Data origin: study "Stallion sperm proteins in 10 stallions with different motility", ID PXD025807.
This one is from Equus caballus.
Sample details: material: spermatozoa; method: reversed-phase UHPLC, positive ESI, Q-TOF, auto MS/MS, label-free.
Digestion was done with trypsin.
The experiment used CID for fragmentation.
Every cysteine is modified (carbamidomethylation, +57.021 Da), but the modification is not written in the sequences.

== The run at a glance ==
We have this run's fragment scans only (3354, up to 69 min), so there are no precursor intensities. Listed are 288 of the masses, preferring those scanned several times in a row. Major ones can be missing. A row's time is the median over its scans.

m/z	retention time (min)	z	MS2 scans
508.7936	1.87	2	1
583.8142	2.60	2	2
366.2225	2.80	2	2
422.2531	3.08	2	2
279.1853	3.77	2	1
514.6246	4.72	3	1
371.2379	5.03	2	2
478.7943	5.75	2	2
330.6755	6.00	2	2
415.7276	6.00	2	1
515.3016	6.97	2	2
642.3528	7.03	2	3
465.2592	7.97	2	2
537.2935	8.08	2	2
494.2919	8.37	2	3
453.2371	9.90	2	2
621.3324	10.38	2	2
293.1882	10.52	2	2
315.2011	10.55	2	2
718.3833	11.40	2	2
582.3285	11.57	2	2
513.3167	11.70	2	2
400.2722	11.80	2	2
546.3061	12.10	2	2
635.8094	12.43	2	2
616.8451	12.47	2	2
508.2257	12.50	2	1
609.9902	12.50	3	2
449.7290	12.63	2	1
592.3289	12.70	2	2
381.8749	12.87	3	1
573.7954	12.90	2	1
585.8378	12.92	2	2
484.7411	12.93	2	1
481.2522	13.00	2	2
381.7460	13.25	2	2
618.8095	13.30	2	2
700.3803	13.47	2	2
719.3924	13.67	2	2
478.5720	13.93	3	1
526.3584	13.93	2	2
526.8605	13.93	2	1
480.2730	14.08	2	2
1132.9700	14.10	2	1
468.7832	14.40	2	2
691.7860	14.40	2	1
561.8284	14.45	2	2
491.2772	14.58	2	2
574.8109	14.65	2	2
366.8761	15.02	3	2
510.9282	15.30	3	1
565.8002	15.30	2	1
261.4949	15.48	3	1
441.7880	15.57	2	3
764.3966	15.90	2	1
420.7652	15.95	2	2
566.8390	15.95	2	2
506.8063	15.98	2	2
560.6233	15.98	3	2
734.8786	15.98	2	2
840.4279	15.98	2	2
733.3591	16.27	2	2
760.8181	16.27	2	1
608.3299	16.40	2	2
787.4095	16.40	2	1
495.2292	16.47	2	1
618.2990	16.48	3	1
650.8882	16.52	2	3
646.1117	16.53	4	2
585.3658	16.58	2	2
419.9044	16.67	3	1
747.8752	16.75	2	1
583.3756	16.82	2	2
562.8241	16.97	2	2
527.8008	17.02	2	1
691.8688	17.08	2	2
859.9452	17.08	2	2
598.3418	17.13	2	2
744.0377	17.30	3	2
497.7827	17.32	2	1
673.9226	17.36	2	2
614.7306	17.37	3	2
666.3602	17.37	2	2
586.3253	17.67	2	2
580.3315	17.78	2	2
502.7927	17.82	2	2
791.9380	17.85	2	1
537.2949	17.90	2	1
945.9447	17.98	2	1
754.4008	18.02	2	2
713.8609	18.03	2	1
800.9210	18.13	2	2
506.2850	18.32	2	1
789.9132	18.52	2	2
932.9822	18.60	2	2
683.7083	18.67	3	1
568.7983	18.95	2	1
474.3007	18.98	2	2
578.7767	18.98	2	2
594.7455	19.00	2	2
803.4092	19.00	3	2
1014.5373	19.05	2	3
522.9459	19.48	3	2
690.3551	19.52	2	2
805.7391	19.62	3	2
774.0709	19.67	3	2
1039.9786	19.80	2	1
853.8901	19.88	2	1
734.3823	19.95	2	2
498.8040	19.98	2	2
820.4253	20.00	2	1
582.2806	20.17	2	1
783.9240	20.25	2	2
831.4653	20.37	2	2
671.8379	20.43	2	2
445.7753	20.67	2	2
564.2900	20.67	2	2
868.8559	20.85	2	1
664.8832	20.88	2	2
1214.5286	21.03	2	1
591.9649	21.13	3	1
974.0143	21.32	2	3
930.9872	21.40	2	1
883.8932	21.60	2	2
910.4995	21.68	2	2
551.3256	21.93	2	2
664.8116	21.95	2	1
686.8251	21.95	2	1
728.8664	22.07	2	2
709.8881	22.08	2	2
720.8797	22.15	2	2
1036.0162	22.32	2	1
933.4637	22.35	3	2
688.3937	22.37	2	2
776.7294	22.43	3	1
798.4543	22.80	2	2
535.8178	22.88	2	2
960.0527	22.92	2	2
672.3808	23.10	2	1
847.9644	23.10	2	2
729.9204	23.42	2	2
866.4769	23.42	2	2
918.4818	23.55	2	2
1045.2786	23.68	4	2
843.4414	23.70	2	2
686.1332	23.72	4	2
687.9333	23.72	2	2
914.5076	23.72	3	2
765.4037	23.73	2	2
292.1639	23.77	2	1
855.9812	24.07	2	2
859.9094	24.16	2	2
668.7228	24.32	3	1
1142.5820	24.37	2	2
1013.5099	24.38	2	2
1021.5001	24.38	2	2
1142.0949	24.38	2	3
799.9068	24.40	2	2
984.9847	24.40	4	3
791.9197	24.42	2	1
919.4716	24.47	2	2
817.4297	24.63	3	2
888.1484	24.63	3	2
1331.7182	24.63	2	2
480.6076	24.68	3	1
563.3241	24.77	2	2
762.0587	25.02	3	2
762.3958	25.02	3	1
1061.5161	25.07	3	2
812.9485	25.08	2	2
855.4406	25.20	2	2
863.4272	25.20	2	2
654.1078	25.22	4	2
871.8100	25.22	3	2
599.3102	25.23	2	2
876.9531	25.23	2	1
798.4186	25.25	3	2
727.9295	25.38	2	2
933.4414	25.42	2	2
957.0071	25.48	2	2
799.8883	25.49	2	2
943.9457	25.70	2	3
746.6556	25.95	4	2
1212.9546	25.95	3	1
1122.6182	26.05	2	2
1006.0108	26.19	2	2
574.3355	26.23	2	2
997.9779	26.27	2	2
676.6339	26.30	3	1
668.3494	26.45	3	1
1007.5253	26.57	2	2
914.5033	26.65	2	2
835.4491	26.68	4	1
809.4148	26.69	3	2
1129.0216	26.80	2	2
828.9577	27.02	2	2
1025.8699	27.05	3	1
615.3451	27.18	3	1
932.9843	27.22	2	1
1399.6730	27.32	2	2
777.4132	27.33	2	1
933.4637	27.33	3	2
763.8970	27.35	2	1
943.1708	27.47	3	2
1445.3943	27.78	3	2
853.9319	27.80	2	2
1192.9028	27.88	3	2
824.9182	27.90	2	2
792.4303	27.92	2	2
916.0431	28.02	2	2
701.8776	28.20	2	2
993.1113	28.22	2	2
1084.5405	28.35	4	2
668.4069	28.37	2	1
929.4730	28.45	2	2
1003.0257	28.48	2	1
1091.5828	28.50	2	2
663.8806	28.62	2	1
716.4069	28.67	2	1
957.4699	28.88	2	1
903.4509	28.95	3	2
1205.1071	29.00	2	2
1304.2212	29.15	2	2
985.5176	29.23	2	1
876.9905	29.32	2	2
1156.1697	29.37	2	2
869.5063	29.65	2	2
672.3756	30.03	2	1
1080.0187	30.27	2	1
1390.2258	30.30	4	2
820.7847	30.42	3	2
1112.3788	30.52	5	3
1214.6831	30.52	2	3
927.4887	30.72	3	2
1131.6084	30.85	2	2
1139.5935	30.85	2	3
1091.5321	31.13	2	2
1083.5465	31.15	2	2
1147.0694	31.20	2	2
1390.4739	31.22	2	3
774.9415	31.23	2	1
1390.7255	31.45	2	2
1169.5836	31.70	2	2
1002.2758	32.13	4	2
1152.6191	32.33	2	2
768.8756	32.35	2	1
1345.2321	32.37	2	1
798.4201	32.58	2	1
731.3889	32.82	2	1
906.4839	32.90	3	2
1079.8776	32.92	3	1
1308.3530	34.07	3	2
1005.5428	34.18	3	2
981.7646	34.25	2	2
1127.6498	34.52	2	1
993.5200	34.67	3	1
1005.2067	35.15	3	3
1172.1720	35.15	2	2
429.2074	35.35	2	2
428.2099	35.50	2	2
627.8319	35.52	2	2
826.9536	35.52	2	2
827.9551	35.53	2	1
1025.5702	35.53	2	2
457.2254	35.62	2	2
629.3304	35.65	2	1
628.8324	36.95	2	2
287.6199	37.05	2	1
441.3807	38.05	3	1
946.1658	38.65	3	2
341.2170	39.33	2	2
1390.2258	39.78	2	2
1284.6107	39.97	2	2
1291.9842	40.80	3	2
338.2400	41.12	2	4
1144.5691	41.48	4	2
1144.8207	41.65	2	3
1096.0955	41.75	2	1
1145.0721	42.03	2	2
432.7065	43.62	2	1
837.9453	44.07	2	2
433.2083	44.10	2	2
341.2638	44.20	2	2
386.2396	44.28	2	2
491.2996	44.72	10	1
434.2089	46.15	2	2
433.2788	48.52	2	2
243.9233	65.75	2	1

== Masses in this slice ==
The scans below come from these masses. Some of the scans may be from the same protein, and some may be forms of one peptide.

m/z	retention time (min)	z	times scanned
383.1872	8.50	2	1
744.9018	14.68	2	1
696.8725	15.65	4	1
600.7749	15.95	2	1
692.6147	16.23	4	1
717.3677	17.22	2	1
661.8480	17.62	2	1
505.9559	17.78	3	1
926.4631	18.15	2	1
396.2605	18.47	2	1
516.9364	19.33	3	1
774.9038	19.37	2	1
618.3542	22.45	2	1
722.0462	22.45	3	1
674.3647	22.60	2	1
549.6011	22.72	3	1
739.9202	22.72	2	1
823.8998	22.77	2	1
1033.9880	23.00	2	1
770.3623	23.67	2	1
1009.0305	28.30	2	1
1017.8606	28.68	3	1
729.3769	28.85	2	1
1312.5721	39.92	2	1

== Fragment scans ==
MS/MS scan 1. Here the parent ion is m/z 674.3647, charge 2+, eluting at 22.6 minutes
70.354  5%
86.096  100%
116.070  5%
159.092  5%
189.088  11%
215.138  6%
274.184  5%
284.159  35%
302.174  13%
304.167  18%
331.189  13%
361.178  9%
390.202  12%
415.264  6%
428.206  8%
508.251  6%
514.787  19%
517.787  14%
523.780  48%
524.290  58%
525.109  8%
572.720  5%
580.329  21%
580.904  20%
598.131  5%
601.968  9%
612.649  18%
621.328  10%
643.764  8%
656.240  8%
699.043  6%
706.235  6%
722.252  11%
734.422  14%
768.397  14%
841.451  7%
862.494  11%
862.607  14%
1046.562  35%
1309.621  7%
Matched peaks: y3 +EGR = 361.178; y4 +F = 508.251; y5 +I = 621.328; y6 +L = 734.422; y7 +Q = 862.494; y9 +PS = 1046.562; y9++ = 523.780; y10++ +L = 580.329; b2 +ST = 189.088; b3 +L = 302.174; y9-H2O++ = 514.787; b3-H2O = 284.159; TL internal = 215.138; IFE internal = 390.202; immonium L/I = 86.096
ID: STLPSQLIFEGR
Confidence in the match: high, 99%

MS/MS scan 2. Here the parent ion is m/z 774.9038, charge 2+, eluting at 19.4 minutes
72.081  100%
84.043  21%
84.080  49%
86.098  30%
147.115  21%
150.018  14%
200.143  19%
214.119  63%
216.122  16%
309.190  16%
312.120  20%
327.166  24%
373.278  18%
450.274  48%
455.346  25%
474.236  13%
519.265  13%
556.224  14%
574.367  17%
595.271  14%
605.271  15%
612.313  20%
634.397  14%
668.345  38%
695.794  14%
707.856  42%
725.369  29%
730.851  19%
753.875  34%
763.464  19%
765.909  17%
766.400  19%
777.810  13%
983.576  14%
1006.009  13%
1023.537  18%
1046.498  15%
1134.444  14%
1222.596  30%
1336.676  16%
Matched peaks: y1 +K = 147.115; y3 +FR = 450.274; y5 +AL = 634.397; y10 = 1222.596; y11++ +L = 668.345; y12++ +N = 725.369; b2 +VN = 214.119; b3-H2O = 309.190; parent-H2O++ = 765.909; parent-NH3++ = 766.400; immonium V = 72.081; immonium E-H2O = 84.043; immonium K-NH3 = 84.080; immonium L/I = 86.098
ID: VNLNSEEEALFRK
Confidence in the match: high, 99%

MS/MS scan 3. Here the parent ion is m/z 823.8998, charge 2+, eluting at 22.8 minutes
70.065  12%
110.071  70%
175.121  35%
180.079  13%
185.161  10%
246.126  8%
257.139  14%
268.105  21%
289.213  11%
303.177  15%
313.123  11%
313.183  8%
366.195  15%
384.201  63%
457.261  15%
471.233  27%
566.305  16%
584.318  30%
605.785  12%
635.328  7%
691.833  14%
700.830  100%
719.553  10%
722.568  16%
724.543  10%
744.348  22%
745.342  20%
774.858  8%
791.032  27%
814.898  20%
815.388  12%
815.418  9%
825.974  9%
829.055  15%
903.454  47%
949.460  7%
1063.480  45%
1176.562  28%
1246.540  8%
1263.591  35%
Matched peaks: y1 +R = 175.121; y2 +Q = 303.177; y7 = 903.454; y8 +C = 1063.480; y9 +L = 1176.562; y10 +S = 1263.591; y11++ +H = 700.830; b3 +VFH = 384.201; b4 +S = 471.233; b5 +L = 584.318; b6 +C = 744.348; b3-H2O = 366.195; b5-H2O = 566.305; parent-H2O++ = 814.898; parent-NH3++ = 815.388; immonium P = 70.065; immonium H = 110.071
ID: VFHSLCPMSWVQR
Confidence in the match: high, 99%

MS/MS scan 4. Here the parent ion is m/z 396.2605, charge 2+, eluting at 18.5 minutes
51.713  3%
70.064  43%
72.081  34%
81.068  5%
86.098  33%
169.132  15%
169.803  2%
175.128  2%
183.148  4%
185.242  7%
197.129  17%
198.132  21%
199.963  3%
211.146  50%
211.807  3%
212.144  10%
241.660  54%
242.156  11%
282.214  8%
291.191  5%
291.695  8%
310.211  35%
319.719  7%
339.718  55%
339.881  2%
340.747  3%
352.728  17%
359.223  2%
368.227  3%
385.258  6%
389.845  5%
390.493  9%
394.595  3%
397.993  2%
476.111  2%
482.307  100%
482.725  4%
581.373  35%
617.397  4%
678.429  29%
Matched peaks: y3 +PLR = 385.258; y4 +P = 482.307; y4++ = 241.660; y5 +V = 581.373; y5++ = 291.191; y6 +P = 678.429; y6++ = 339.718; b2 +LP = 211.146; b3 +V = 310.211; b6 +PPL = 617.397; y3-NH3 = 368.227; a2 = 183.148; a3 = 282.214; PV-CO internal = 169.132; PV internal = 197.129; immonium P = 70.064; immonium V = 72.081; immonium L/I = 86.098
ID: LPVPPLR
Confidence in the match: fairly high, 95%

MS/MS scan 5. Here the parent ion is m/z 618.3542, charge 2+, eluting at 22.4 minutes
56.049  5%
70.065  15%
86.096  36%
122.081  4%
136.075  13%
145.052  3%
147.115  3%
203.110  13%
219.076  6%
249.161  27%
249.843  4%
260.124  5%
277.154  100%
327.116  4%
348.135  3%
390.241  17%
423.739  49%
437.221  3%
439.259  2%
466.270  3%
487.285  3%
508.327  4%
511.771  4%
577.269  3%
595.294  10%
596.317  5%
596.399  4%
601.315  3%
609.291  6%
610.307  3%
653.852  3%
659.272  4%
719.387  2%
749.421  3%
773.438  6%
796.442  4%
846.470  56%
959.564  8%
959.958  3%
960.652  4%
Matched peaks: y1 +K = 147.115; y7 = 749.421; y8 +P = 846.470; y8++ = 423.739; y9 +I = 959.564; b2 +YL = 277.154; b3 +I = 390.241; b4 +P = 487.285; a2 = 249.161; TTG internal = 260.124; immonium P = 70.065; immonium L/I = 86.096; immonium Y = 136.075
ID: YLIPPTTGFVK
Confidence in the match: fairly high, 90%

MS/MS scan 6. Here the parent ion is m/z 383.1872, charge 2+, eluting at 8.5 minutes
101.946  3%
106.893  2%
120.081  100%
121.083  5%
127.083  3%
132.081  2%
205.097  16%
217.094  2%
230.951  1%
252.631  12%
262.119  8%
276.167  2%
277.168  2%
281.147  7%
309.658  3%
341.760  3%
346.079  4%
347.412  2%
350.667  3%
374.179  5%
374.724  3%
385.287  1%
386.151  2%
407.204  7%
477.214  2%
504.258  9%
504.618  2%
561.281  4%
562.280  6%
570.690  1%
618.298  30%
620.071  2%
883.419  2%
Matched peaks: y2 +TR = 276.167; y3 +M = 407.204; y4 +P = 504.258; y4++ = 252.631; y5 +G = 561.281; y5++ = 281.147; y6 +G = 618.298; y6++ = 309.658; b2 +FG = 205.097; b3 +G = 262.119; parent-H2O++ = 374.179; immonium F = 120.081
ID: FGGPMTR
Confidence in the match: high, 98%

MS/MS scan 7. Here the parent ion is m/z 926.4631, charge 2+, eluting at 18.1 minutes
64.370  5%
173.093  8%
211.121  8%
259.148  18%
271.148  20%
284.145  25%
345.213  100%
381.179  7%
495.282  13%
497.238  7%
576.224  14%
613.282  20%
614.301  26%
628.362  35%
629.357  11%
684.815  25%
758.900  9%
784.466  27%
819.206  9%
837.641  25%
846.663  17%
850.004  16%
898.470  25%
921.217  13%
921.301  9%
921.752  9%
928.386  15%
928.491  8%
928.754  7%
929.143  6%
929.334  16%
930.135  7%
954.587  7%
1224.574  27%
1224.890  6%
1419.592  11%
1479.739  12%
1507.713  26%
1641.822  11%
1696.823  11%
Matched peaks: y3 +PTK = 345.213; y6 +PSV = 628.362; b2 +RN = 271.148; b4 +PE = 497.238; b10 = 1224.574; b13 +PSV = 1507.713
ID: RNPEPWETVDPSVPTK
Confidence in the match: fairly high, 90%

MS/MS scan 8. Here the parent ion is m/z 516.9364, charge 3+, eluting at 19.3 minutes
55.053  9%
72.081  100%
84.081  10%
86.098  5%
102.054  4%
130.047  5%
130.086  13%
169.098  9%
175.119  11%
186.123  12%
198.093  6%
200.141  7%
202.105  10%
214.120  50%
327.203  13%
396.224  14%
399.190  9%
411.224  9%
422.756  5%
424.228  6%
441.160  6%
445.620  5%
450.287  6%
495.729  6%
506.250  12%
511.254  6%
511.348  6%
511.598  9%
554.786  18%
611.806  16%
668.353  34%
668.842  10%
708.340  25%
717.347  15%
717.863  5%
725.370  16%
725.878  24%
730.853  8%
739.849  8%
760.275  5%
Same neutral mass as scan 2, in a different charge state and at about the same time. The peaks in common include scan 2's b2, y11++ and y12++.
Matched peaks: y3 +FRK = 450.287; y9++ = 554.786; y10++ +N = 611.806; y11++ +L = 668.353; y12++ +N = 725.370; b2 +VN = 214.120; b3 +L = 327.203; y1-NH3 = 130.086; a2 = 186.123; immonium V = 72.081; immonium K-NH3 = 84.081; immonium L/I = 86.098; immonium E = 102.054; y12++ iso1 = 725.878
ID: VNLNSEEEALFRK
Confidence in the match: fairly high, 90%

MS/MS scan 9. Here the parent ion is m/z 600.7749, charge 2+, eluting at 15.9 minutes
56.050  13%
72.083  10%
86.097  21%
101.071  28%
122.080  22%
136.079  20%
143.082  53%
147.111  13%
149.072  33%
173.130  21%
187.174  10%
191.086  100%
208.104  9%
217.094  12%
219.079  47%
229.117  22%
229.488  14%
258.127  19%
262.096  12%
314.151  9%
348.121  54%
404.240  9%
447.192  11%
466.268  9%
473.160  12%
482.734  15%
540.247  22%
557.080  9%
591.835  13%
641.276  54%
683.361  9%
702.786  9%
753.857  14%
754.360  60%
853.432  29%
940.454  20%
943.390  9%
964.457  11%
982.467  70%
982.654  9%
Matched peaks: y1 +K = 147.111; y5 = 641.276; y6 +I = 754.360; y7 +V = 853.432; y8 +E = 982.467; b2 +SM = 219.079; b3 +E = 348.121; b4 +V = 447.192; y8-H2O = 964.457; y8-H2O++ = 482.734; a2 = 191.086; EV internal = 229.117; immonium V = 72.083; immonium L/I = 86.097
ID: SMEVISDYEK
Confidence in the match: high, 99%

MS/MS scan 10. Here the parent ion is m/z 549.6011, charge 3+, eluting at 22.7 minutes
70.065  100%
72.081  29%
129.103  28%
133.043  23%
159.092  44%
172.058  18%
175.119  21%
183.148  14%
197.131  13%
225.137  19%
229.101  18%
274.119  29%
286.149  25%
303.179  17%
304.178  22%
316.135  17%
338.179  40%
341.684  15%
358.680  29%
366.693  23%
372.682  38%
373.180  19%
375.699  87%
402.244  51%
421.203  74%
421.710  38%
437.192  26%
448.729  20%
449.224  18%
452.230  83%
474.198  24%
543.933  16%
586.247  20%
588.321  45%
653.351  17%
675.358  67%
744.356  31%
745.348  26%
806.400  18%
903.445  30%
Same neutral mass as scan 3, in a different charge state and at about the same time. Recurring here: that scan's b6, y1, y2 and y7.
Matched peaks: y1 +R = 175.119; y2 +Q = 303.179; y3 +V = 402.244; y4 +W = 588.321; y5 +S = 675.358; y5++ = 338.179; y6 +M = 806.400; y7 +P = 903.445; y7++ = 452.230; b6 = 744.356; b6++ = 372.682; b7++ +P = 421.203; y2-NH3 = 286.149; parent-NH3+++ = 543.933; PM internal = 229.101; SW internal = 274.119; PMS internal = 316.135; immonium P = 70.065; immonium V = 72.081; immonium C(cam) = 133.043; immonium W = 159.092
ID: VFHSLCPMSWVQR
Confidence in the match: high, 99%

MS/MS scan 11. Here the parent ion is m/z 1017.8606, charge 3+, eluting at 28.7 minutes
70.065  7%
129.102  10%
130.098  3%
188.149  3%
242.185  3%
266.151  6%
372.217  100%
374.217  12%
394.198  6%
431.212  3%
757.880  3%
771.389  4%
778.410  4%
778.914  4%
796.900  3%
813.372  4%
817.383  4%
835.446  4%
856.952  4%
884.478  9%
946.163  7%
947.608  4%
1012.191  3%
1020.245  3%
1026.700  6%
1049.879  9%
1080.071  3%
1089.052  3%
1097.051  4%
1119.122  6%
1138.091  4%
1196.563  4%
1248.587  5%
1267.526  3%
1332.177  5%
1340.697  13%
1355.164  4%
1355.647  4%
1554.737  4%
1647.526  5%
Matched peaks: y11 = 1196.563; b14++ = 778.410; b16++ +LV = 884.478; y3-NH3 = 431.212; immonium P = 70.065; b14++ iso1 = 778.914
ID: TLKLTTPTYGDLNHLVSATMSGVTTCLR via the M+1 peak
Confidence in the match: very low, 25%
Competing matches: TLKLTTPTYGDLN(deam)HLVSATMSGVTTCLR (very low, 15%)

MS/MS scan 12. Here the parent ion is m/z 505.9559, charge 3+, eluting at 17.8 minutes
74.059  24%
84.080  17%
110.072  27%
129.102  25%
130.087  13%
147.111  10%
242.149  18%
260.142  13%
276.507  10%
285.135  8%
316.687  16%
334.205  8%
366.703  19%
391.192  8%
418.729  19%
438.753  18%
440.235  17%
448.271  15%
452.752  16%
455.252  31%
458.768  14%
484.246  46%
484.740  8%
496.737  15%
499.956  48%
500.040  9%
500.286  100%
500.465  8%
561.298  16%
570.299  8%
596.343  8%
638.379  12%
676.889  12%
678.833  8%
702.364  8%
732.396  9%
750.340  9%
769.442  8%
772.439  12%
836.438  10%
Matched peaks: y1 +K = 147.111; y1++ = 74.059; y4 +SLT = 448.271; y6 +HF = 732.396; y6++ = 366.703; y8++ +LA = 458.768; b2 +QI = 242.149; y1-H2O = 129.102; y1-NH3 = 130.087; b8-NH3++ = 452.752; parent-H2O+++ = 499.956; immonium K-NH3 = 84.080; immonium H = 110.072
ID: QIKETLAHFSLTK
Confidence in the match: fairly high, 90%

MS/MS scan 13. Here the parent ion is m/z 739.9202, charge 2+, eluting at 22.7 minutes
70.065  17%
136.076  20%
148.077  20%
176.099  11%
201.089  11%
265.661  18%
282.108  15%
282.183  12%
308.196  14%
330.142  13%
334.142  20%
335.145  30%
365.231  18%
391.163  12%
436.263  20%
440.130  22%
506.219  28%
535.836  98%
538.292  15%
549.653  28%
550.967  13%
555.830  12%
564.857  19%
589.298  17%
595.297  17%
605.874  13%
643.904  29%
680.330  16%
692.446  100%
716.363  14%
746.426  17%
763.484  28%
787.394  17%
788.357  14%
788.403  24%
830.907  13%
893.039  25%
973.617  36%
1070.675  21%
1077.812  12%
Matched peaks: y6 = 692.446; y7 +A = 763.484; y9 +PL = 973.617; y10 +P = 1070.675; y10++ = 535.836; b5 = 506.219; b7 +PL = 716.363; b8 +A = 787.394; y11-NH3++ = 555.830; y12-H2O++ = 605.874; b3-H2O = 334.142; b4-H2O = 391.163; PLA internal = 282.183; PPL internal = 308.196; immonium P = 70.065; immonium Y = 136.076
ID: YSTGPPLAPPPIIR
Confidence in the match: fairly high, 90%

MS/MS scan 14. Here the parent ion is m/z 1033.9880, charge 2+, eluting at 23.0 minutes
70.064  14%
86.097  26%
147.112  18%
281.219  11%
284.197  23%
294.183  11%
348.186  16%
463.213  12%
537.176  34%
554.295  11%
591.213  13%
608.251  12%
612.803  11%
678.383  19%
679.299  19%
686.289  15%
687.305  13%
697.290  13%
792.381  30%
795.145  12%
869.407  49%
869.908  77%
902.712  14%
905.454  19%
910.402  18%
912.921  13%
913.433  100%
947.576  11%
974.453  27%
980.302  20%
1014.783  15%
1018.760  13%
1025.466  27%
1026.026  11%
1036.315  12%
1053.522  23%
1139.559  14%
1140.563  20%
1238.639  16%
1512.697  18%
Matched peaks: y1 +K = 147.112; y4 +GSG = 348.186; y5 +D = 463.213; y8 +LSE = 792.381; y9 +L = 905.454; y11 +SF = 1139.559; y12 +V = 1238.639; y14 +CN = 1512.697; y16++ +PQ = 869.407; y17++ +S = 912.921; b6-H2O = 697.290; b8-H2O = 910.402; parent-NH3++ = 1025.466; PQCNVS internal = 686.289; immonium P = 70.064; immonium L/I = 86.097; y16++ iso1 = 869.908
ID: ELSPQCNVSFLLSEDGSGK
Confidence in the match: high, 99%

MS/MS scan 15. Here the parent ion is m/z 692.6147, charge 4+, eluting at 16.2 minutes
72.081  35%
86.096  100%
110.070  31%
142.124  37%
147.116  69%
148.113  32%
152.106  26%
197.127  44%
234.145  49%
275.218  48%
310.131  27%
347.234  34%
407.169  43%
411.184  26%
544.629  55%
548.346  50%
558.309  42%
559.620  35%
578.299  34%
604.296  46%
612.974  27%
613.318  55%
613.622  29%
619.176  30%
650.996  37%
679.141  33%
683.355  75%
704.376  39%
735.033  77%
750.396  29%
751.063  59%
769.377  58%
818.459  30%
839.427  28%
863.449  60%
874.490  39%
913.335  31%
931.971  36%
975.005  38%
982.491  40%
Matched peaks: y1 +K = 147.116; y2 +S = 234.145; y3 +L = 347.234; y8 = 818.459; y18++ = 975.005; y19+++ +V = 683.355; b4 = 407.169; b16+++ = 559.620; b17+++ +C = 612.974; HCL internal = 411.184; immonium V = 72.081; immonium L/I = 86.096; immonium H = 110.070
ID: (pyro)-QGTHITVVSHSRPVGHCLEAATVLSK
Confidence in the match: fairly high, 90%

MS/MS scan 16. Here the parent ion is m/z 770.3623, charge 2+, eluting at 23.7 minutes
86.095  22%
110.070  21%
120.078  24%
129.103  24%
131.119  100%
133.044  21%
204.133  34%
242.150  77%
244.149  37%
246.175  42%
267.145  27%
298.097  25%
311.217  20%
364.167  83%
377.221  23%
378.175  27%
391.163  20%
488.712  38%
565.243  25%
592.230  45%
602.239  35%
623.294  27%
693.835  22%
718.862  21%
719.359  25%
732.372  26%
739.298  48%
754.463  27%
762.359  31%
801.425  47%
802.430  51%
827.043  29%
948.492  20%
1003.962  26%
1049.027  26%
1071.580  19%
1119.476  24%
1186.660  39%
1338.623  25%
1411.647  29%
Matched peaks: y2 +GK = 204.133; y3 +C = 364.167; y7 = 801.425; y8 +F = 948.492; y10++ +CH = 623.294; b4 = 592.230; b5 +F = 739.298; y1-H2O = 129.103; a2 = 267.145; immonium L/I = 86.095; immonium H = 110.070; immonium F = 120.078; immonium C(cam) = 133.044
ID: FFCHFPNLLCGK
Confidence in the match: fairly high, 90%

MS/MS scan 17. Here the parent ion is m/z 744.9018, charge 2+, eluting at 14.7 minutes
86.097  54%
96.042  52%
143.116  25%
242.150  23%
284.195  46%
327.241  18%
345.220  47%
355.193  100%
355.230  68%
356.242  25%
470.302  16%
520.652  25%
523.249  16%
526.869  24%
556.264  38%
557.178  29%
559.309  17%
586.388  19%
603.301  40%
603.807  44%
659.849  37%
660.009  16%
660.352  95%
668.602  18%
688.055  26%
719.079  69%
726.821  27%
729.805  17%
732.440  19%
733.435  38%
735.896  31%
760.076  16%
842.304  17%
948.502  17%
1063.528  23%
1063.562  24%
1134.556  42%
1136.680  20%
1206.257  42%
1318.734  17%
Matched peaks: y7 = 732.440; y9 +ES = 948.502; y10 +D = 1063.528; y11 +A = 1134.556; y12++ +A = 603.301; y13++ +L = 659.849; b3 +GIL = 284.195; b4 +A = 355.230; y4-NH3 = 470.302; a2 = 143.116; parent-H2O++ = 735.896; immonium L/I = 86.097; y12++ iso1 = 603.807
ID: GILAADESTGSIAKR
Confidence in the match: fairly high, 90%

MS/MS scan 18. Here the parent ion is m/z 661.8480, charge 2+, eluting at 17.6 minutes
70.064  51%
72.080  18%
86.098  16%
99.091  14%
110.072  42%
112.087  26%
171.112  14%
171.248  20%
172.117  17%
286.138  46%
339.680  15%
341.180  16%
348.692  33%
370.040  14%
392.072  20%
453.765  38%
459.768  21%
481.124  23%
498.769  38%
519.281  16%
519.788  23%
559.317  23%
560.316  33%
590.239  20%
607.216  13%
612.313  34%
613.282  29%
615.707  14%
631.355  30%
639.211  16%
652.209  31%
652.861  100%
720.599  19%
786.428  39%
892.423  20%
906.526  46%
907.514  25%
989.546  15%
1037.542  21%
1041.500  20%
Matched peaks: y5 = 559.317; y6++ +H = 348.692; y8++ +PL = 453.765; y9 +M = 1037.542; y9++ = 519.281; y11++ +AD = 612.313; b2 +VA = 171.112; b3 +D = 286.138; immonium P = 70.064; immonium V = 72.080; immonium L/I = 86.098; immonium H = 110.072; immonium R-NH3 = 112.087
ID: VADMPLHSPLSR
Confidence in the match: high, 99%

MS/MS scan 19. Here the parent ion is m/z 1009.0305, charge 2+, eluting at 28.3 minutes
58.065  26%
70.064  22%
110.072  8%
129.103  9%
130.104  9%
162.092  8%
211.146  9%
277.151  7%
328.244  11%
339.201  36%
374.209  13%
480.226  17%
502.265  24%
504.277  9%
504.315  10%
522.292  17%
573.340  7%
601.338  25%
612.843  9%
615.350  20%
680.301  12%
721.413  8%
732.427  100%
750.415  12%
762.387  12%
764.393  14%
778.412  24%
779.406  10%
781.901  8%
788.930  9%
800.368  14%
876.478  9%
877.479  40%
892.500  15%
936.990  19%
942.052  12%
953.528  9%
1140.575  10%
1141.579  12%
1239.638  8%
Matched peaks: y4 = 480.226; y6 +AE = 680.301; y10 = 1140.575; y11 +V = 1239.638; y14++ +HQ(deam)G = 781.901; b7 = 778.412; b8 +V = 877.479; b11++ +SFL = 612.843; y1-H2O = 129.103; a7 = 750.415; immonium H = 110.072; y10 iso1 = 1141.579
ID: LLVEHQ(deam)GVSFLLAEMAMK
Confidence in the match: low, 50%

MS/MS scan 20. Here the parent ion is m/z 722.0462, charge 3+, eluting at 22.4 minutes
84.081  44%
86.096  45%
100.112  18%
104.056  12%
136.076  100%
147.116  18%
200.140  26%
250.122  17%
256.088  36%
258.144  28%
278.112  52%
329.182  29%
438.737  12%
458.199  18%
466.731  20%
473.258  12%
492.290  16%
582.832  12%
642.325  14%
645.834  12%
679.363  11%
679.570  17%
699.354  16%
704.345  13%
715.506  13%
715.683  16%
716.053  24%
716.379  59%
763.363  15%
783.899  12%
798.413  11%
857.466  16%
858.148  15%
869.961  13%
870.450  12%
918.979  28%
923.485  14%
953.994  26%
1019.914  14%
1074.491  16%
Matched peaks: y14++ = 869.961; y16++ +AP = 953.994; b2 +EK = 258.144; b3 +A = 329.182; b6 +PWS = 699.354; b14-H2O++ = 783.899; parent-H2O+++ = 716.053; parent-NH3+++ = 716.379; immonium K-NH3 = 84.081; immonium L/I = 86.096; immonium Y = 136.076
ID: EKAPWSSLSIEEKVELYR
Confidence in the match: low, 60%

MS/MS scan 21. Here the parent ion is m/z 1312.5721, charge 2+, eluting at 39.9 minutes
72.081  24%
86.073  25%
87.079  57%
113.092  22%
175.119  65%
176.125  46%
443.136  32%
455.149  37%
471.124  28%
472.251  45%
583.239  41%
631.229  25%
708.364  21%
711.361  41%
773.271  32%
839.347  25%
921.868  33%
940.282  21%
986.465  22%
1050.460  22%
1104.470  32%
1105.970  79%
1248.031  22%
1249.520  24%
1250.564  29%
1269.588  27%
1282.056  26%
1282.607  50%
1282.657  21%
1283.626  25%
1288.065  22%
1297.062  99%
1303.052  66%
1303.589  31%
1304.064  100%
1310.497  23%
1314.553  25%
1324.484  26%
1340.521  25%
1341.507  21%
Matched peaks: no assignments
ID: none found

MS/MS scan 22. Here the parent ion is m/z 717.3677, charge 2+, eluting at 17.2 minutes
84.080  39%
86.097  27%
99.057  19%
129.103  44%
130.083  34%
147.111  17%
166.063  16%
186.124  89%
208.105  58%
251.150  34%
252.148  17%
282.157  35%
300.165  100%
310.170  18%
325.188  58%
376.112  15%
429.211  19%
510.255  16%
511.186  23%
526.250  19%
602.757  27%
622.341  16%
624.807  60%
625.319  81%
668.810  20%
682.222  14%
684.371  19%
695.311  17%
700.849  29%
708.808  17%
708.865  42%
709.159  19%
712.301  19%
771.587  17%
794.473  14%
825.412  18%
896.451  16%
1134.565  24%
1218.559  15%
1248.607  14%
Matched peaks: y1 +K = 147.111; y10 = 1134.565; y11 +N = 1248.607; y11++ = 624.807; b2 +GK = 186.124; b3 +N = 300.165; b8 = 825.412; b9 +A = 896.451; y1-H2O = 129.103; y9-H2O++ = 510.255; b3-H2O = 282.157; b7-NH3 = 695.311; parent-NH3++ = 708.865; PDEAL internal = 526.250; immonium K-NH3 = 84.080; immonium L/I = 86.097
ID: GKNPDEALADIYK
Confidence in the match: fairly high, 90%

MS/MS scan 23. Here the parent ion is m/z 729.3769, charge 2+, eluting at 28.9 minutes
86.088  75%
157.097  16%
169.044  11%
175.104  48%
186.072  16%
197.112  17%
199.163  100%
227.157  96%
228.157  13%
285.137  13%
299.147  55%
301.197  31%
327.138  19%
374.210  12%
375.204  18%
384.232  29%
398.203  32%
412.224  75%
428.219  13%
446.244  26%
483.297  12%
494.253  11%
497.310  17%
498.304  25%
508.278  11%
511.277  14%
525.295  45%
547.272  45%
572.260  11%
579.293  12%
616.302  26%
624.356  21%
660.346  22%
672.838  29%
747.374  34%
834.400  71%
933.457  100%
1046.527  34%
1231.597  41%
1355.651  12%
Matched peaks: no assignments
ID: no confident match

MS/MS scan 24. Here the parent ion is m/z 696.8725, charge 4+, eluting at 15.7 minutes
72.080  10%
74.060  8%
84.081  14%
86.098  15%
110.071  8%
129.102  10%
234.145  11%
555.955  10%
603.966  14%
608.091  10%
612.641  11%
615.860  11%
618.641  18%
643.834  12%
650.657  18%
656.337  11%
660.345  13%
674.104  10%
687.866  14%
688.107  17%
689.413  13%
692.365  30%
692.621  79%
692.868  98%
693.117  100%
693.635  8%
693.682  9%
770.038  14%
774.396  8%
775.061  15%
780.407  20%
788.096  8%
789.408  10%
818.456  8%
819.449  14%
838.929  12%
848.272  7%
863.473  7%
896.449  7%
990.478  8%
Relative to scan 15, this peptide measures about 17.03 Da heavier. Shared peaks include that scan's y2 and y8. Shifted by that mass, divided by the ion's charge: that scan's b17+++ to 618.641.
Matched peaks: y1++ +K = 74.060; y2 +S = 234.145; y7 = 689.413; y8 +E = 818.456; y13++ = 692.868; y15++ +RP = 819.449; b17+++ = 618.641; b18+++ +L = 656.337; b22+++ = 780.407; y1-H2O = 129.102; b12-NH3++ = 643.834; b16-NH3++ = 838.929; parent-H2O++++ = 692.365; parent-NH3++++ = 692.621; immonium V = 72.080; immonium K-NH3 = 84.081; immonium L/I = 86.098; immonium H = 110.071
ID: QGTHITVVSHSRPVGHCLEAATVLSK
Confidence in the match: fairly high, 90%

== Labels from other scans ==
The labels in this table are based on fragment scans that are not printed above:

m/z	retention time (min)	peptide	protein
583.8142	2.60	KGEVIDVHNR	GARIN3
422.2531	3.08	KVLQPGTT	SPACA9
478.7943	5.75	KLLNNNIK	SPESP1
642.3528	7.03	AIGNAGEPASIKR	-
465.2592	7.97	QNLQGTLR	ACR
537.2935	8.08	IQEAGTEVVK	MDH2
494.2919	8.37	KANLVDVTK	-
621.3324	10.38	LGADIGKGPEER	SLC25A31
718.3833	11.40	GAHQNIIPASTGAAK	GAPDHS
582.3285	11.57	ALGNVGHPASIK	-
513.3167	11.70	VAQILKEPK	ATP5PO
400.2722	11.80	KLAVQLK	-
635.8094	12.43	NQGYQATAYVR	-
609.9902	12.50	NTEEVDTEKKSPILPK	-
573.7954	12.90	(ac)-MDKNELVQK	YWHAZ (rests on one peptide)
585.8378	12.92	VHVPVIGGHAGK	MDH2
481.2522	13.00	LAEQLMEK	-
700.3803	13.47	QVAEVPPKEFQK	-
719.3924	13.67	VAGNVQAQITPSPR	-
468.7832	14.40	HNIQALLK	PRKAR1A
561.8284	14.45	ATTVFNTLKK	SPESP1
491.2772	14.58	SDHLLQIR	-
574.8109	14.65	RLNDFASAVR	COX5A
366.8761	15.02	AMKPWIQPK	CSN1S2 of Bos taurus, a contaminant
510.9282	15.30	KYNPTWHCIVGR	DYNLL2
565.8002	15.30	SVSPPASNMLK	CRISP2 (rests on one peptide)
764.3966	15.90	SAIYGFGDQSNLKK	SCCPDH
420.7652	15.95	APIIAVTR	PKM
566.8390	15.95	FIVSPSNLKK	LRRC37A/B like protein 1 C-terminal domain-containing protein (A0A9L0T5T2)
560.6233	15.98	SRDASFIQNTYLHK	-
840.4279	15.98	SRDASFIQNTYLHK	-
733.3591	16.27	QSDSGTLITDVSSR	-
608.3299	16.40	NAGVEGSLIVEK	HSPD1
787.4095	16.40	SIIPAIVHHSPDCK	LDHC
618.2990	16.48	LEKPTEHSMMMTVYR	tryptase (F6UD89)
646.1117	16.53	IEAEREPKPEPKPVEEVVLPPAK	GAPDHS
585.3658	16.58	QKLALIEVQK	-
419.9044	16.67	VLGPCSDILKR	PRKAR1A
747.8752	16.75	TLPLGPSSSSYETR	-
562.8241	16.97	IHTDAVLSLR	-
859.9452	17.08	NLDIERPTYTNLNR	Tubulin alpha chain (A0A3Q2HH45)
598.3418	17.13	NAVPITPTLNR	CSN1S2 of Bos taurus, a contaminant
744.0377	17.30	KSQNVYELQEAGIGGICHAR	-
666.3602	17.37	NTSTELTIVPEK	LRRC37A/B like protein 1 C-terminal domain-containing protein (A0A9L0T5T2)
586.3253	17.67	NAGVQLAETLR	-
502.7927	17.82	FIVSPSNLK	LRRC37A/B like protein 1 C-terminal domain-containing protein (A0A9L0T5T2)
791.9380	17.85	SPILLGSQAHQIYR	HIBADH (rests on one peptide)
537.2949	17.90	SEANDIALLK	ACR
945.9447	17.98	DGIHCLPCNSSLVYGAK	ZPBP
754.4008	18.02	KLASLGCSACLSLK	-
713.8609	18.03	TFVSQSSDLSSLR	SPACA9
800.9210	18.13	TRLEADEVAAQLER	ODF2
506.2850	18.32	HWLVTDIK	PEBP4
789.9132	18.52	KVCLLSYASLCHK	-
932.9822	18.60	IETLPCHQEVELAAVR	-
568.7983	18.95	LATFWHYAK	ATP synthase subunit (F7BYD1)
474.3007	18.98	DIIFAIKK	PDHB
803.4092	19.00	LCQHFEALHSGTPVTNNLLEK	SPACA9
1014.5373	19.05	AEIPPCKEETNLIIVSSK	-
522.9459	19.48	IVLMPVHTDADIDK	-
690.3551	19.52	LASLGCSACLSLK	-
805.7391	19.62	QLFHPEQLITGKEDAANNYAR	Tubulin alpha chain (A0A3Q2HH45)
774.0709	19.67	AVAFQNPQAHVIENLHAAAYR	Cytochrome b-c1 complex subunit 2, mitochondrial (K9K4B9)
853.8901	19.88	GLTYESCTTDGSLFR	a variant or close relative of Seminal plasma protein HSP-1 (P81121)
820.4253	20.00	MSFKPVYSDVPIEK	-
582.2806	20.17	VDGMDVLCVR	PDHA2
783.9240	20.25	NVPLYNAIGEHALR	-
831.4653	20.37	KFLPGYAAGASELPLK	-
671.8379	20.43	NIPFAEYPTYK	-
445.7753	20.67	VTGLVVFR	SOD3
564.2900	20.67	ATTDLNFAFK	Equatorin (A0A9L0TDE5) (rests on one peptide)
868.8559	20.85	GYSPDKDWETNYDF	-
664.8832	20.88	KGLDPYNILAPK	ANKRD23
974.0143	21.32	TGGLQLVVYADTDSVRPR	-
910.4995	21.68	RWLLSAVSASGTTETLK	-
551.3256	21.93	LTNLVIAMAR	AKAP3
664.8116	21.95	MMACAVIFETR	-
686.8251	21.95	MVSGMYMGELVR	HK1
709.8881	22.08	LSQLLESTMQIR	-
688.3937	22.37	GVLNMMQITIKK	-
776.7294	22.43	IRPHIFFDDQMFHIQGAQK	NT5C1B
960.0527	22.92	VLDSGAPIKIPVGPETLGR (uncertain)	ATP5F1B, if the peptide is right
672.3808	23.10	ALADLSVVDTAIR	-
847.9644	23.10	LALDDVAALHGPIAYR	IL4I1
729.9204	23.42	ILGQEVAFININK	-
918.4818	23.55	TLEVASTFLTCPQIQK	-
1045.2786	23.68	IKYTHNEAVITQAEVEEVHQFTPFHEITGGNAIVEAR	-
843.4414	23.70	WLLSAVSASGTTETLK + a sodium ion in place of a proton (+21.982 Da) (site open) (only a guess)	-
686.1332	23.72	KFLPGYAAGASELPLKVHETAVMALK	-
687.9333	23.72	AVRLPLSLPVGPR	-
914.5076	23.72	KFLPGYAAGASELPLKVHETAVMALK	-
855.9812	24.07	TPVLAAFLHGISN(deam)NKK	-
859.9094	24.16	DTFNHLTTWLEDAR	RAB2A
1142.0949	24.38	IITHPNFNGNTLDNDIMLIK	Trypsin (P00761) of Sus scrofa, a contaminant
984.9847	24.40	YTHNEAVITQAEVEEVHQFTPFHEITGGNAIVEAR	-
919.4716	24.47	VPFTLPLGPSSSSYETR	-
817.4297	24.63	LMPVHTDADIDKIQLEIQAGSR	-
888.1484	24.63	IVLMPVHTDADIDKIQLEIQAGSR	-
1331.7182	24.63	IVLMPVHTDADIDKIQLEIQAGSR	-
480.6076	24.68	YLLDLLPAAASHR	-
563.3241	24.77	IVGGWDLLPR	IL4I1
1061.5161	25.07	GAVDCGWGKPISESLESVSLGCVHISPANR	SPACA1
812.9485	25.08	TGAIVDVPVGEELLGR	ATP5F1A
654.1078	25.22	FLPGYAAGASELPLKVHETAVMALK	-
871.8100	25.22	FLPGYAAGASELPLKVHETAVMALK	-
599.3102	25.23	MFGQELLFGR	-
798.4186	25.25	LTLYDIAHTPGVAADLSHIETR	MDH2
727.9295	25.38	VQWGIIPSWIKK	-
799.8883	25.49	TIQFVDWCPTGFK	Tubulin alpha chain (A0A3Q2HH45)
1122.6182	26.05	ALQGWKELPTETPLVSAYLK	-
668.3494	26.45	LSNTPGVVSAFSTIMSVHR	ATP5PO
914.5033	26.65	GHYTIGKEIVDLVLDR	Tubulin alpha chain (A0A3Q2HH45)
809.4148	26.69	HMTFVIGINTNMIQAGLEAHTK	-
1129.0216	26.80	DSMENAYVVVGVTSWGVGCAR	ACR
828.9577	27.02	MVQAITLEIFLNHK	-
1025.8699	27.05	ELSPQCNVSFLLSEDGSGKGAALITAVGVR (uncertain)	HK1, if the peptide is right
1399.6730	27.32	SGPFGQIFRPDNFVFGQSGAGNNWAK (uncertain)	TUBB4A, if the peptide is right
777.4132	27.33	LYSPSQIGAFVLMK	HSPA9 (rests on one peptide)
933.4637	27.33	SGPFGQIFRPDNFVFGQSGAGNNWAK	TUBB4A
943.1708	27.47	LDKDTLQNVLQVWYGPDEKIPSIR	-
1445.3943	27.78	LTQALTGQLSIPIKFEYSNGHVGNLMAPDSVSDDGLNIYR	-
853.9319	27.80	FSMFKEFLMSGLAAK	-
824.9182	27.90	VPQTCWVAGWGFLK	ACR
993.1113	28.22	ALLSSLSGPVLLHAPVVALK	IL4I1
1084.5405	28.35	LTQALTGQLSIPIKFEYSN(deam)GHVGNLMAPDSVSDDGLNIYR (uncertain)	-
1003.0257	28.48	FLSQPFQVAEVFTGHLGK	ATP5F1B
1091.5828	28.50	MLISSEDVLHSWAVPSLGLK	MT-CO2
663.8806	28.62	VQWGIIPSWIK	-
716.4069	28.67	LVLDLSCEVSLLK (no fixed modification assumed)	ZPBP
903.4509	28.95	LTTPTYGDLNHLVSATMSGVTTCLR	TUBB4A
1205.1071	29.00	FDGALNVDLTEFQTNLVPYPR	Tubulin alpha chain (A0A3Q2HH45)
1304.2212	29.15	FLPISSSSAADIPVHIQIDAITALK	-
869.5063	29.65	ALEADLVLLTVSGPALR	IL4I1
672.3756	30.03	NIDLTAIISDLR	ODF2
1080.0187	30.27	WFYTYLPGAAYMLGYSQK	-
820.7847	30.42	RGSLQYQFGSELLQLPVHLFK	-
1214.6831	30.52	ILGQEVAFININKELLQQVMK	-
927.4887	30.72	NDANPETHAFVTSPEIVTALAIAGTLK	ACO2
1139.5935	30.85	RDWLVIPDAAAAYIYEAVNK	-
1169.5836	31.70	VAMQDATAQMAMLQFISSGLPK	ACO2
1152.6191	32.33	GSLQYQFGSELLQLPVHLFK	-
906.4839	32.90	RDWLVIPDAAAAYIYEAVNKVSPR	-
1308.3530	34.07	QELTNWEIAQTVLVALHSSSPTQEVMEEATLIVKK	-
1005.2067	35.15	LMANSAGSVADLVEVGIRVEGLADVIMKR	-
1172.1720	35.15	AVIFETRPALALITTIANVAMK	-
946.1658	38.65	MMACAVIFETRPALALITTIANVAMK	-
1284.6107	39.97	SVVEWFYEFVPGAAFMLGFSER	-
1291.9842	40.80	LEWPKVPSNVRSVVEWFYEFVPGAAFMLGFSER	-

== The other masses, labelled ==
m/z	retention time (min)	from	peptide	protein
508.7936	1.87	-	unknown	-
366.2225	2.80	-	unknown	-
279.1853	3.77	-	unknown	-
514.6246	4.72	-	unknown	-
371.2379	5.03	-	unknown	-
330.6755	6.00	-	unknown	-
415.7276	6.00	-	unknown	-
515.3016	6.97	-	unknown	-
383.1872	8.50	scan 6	FGGPMTR	Chromosome 5 C1orf56 homolog (A0A9L0SLJ4)
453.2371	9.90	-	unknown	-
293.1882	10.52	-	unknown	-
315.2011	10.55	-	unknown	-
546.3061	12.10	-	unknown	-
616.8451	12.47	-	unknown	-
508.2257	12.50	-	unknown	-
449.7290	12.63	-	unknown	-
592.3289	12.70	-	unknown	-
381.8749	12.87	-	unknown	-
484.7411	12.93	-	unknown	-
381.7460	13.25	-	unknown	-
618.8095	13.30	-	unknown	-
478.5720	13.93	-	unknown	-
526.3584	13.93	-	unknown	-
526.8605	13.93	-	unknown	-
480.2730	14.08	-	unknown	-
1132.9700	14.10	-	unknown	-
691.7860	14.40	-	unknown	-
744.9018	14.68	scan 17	GILAADESTGSIAKR	ALDOA
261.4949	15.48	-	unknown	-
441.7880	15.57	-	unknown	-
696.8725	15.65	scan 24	QGTHITVVSHSRPVGHCLEAATVLSK	PDHB
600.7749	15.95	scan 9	SMEVISDYEK	SPATA18
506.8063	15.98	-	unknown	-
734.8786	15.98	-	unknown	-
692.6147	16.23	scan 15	(pyro)-QGTHITVVSHSRPVGHCLEAATVLSK	PDHB
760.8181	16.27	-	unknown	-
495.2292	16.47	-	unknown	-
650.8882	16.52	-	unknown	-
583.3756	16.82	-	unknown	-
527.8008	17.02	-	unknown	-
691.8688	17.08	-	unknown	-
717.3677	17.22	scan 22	GKNPDEALADIYK	TPPP2
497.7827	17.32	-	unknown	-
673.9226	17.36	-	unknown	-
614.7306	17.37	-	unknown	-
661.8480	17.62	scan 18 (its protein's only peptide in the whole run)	VADMPLHSPLSR	SPMIP10 (rests on one peptide)
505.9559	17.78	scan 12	QIKETLAHFSLTK	HK1
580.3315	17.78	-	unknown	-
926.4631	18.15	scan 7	RNPEPWETVDPSVPTK	Chromosome 1 C15orf48 homolog (A0A9R1SP88)
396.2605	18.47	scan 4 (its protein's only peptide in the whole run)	LPVPPLR	CRAT (rests on one peptide)
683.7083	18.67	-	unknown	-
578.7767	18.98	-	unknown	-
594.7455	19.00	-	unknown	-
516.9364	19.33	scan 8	VNLNSEEEALFRK	LDHC
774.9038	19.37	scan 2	VNLNSEEEALFRK	LDHC
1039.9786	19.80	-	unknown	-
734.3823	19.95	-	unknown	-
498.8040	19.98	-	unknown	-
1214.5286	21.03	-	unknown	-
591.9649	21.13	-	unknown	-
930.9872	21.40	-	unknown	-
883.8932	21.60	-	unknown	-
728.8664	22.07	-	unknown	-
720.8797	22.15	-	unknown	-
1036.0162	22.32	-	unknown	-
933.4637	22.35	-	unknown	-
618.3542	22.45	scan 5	YLIPPTTGFVK	CIMAP1A
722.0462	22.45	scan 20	EKAPWSSLSIEEKVELYR (uncertain)	COX4I1, if the peptide is right
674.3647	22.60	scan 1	STLPSQLIFEGR	ZAN
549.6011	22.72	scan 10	VFHSLCPMSWVQR	GARIN5B
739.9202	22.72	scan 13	YSTGPPLAPPPIIR	IQ domain-containing protein N (A0A9L0S995)
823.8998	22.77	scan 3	VFHSLCPMSWVQR	GARIN5B
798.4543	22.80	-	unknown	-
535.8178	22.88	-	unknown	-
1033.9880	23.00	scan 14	ELSPQCNVSFLLSEDGSGK	HK1
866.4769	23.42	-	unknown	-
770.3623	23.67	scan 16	FFCHFPNLLCGK	Disintegrin and metalloproteinase domain-containing protein 5-like (A0A3Q2LQL9)
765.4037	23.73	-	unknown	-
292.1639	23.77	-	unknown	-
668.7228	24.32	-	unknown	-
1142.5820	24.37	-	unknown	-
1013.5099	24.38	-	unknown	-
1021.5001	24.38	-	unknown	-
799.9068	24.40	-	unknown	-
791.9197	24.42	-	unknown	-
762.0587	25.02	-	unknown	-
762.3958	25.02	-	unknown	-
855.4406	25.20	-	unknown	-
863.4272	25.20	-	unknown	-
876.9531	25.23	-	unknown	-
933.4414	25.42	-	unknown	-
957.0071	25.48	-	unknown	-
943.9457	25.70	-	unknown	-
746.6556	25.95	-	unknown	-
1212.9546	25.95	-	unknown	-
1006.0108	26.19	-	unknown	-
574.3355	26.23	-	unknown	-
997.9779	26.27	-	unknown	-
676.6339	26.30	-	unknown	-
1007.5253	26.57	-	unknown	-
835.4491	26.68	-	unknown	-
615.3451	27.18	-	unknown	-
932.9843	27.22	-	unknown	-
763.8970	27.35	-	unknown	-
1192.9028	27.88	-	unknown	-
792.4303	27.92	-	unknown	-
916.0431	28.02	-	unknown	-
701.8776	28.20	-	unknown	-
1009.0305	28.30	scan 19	LLVEHQ(deam)GVSFLLAEMAMK (only a guess)	ACADM, if the peptide is right
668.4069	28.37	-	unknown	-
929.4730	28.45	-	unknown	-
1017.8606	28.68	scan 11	TLKLTTPTYGDLNHLVSATMSGVTTCLR via the M+1 peak (only a guess)	TUBB4A, if the peptide is right
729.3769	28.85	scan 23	unknown	-
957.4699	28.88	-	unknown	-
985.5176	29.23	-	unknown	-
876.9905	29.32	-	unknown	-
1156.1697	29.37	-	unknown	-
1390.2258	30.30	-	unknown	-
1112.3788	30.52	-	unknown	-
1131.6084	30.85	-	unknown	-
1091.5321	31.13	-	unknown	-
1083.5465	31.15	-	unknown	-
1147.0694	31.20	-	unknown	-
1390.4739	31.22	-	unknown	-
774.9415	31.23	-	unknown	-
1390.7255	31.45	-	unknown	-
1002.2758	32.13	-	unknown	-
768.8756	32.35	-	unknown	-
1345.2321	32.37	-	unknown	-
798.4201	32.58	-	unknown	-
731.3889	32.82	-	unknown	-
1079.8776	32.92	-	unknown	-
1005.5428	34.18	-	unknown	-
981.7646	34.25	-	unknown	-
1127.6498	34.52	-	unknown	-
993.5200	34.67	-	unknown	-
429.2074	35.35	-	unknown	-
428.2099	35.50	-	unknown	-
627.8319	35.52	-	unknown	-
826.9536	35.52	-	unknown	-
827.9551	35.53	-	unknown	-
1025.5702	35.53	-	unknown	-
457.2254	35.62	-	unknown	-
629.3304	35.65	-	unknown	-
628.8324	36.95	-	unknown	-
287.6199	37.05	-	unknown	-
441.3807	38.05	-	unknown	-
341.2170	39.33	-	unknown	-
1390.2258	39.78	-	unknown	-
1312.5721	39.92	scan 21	unknown	-
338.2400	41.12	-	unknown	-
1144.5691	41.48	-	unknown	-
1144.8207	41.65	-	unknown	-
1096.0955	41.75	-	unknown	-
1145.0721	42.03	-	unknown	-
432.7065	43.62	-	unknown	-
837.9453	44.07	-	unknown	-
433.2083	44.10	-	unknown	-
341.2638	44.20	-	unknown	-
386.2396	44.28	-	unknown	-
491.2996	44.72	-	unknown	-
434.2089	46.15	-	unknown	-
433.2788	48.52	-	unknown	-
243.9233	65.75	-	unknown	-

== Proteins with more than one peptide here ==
- Scans 12 and 14: 2 peptides of hexokinase (HK1, A0A3Q2H007). These scans cover residues 473-485 and 885-903 of its 919 residues.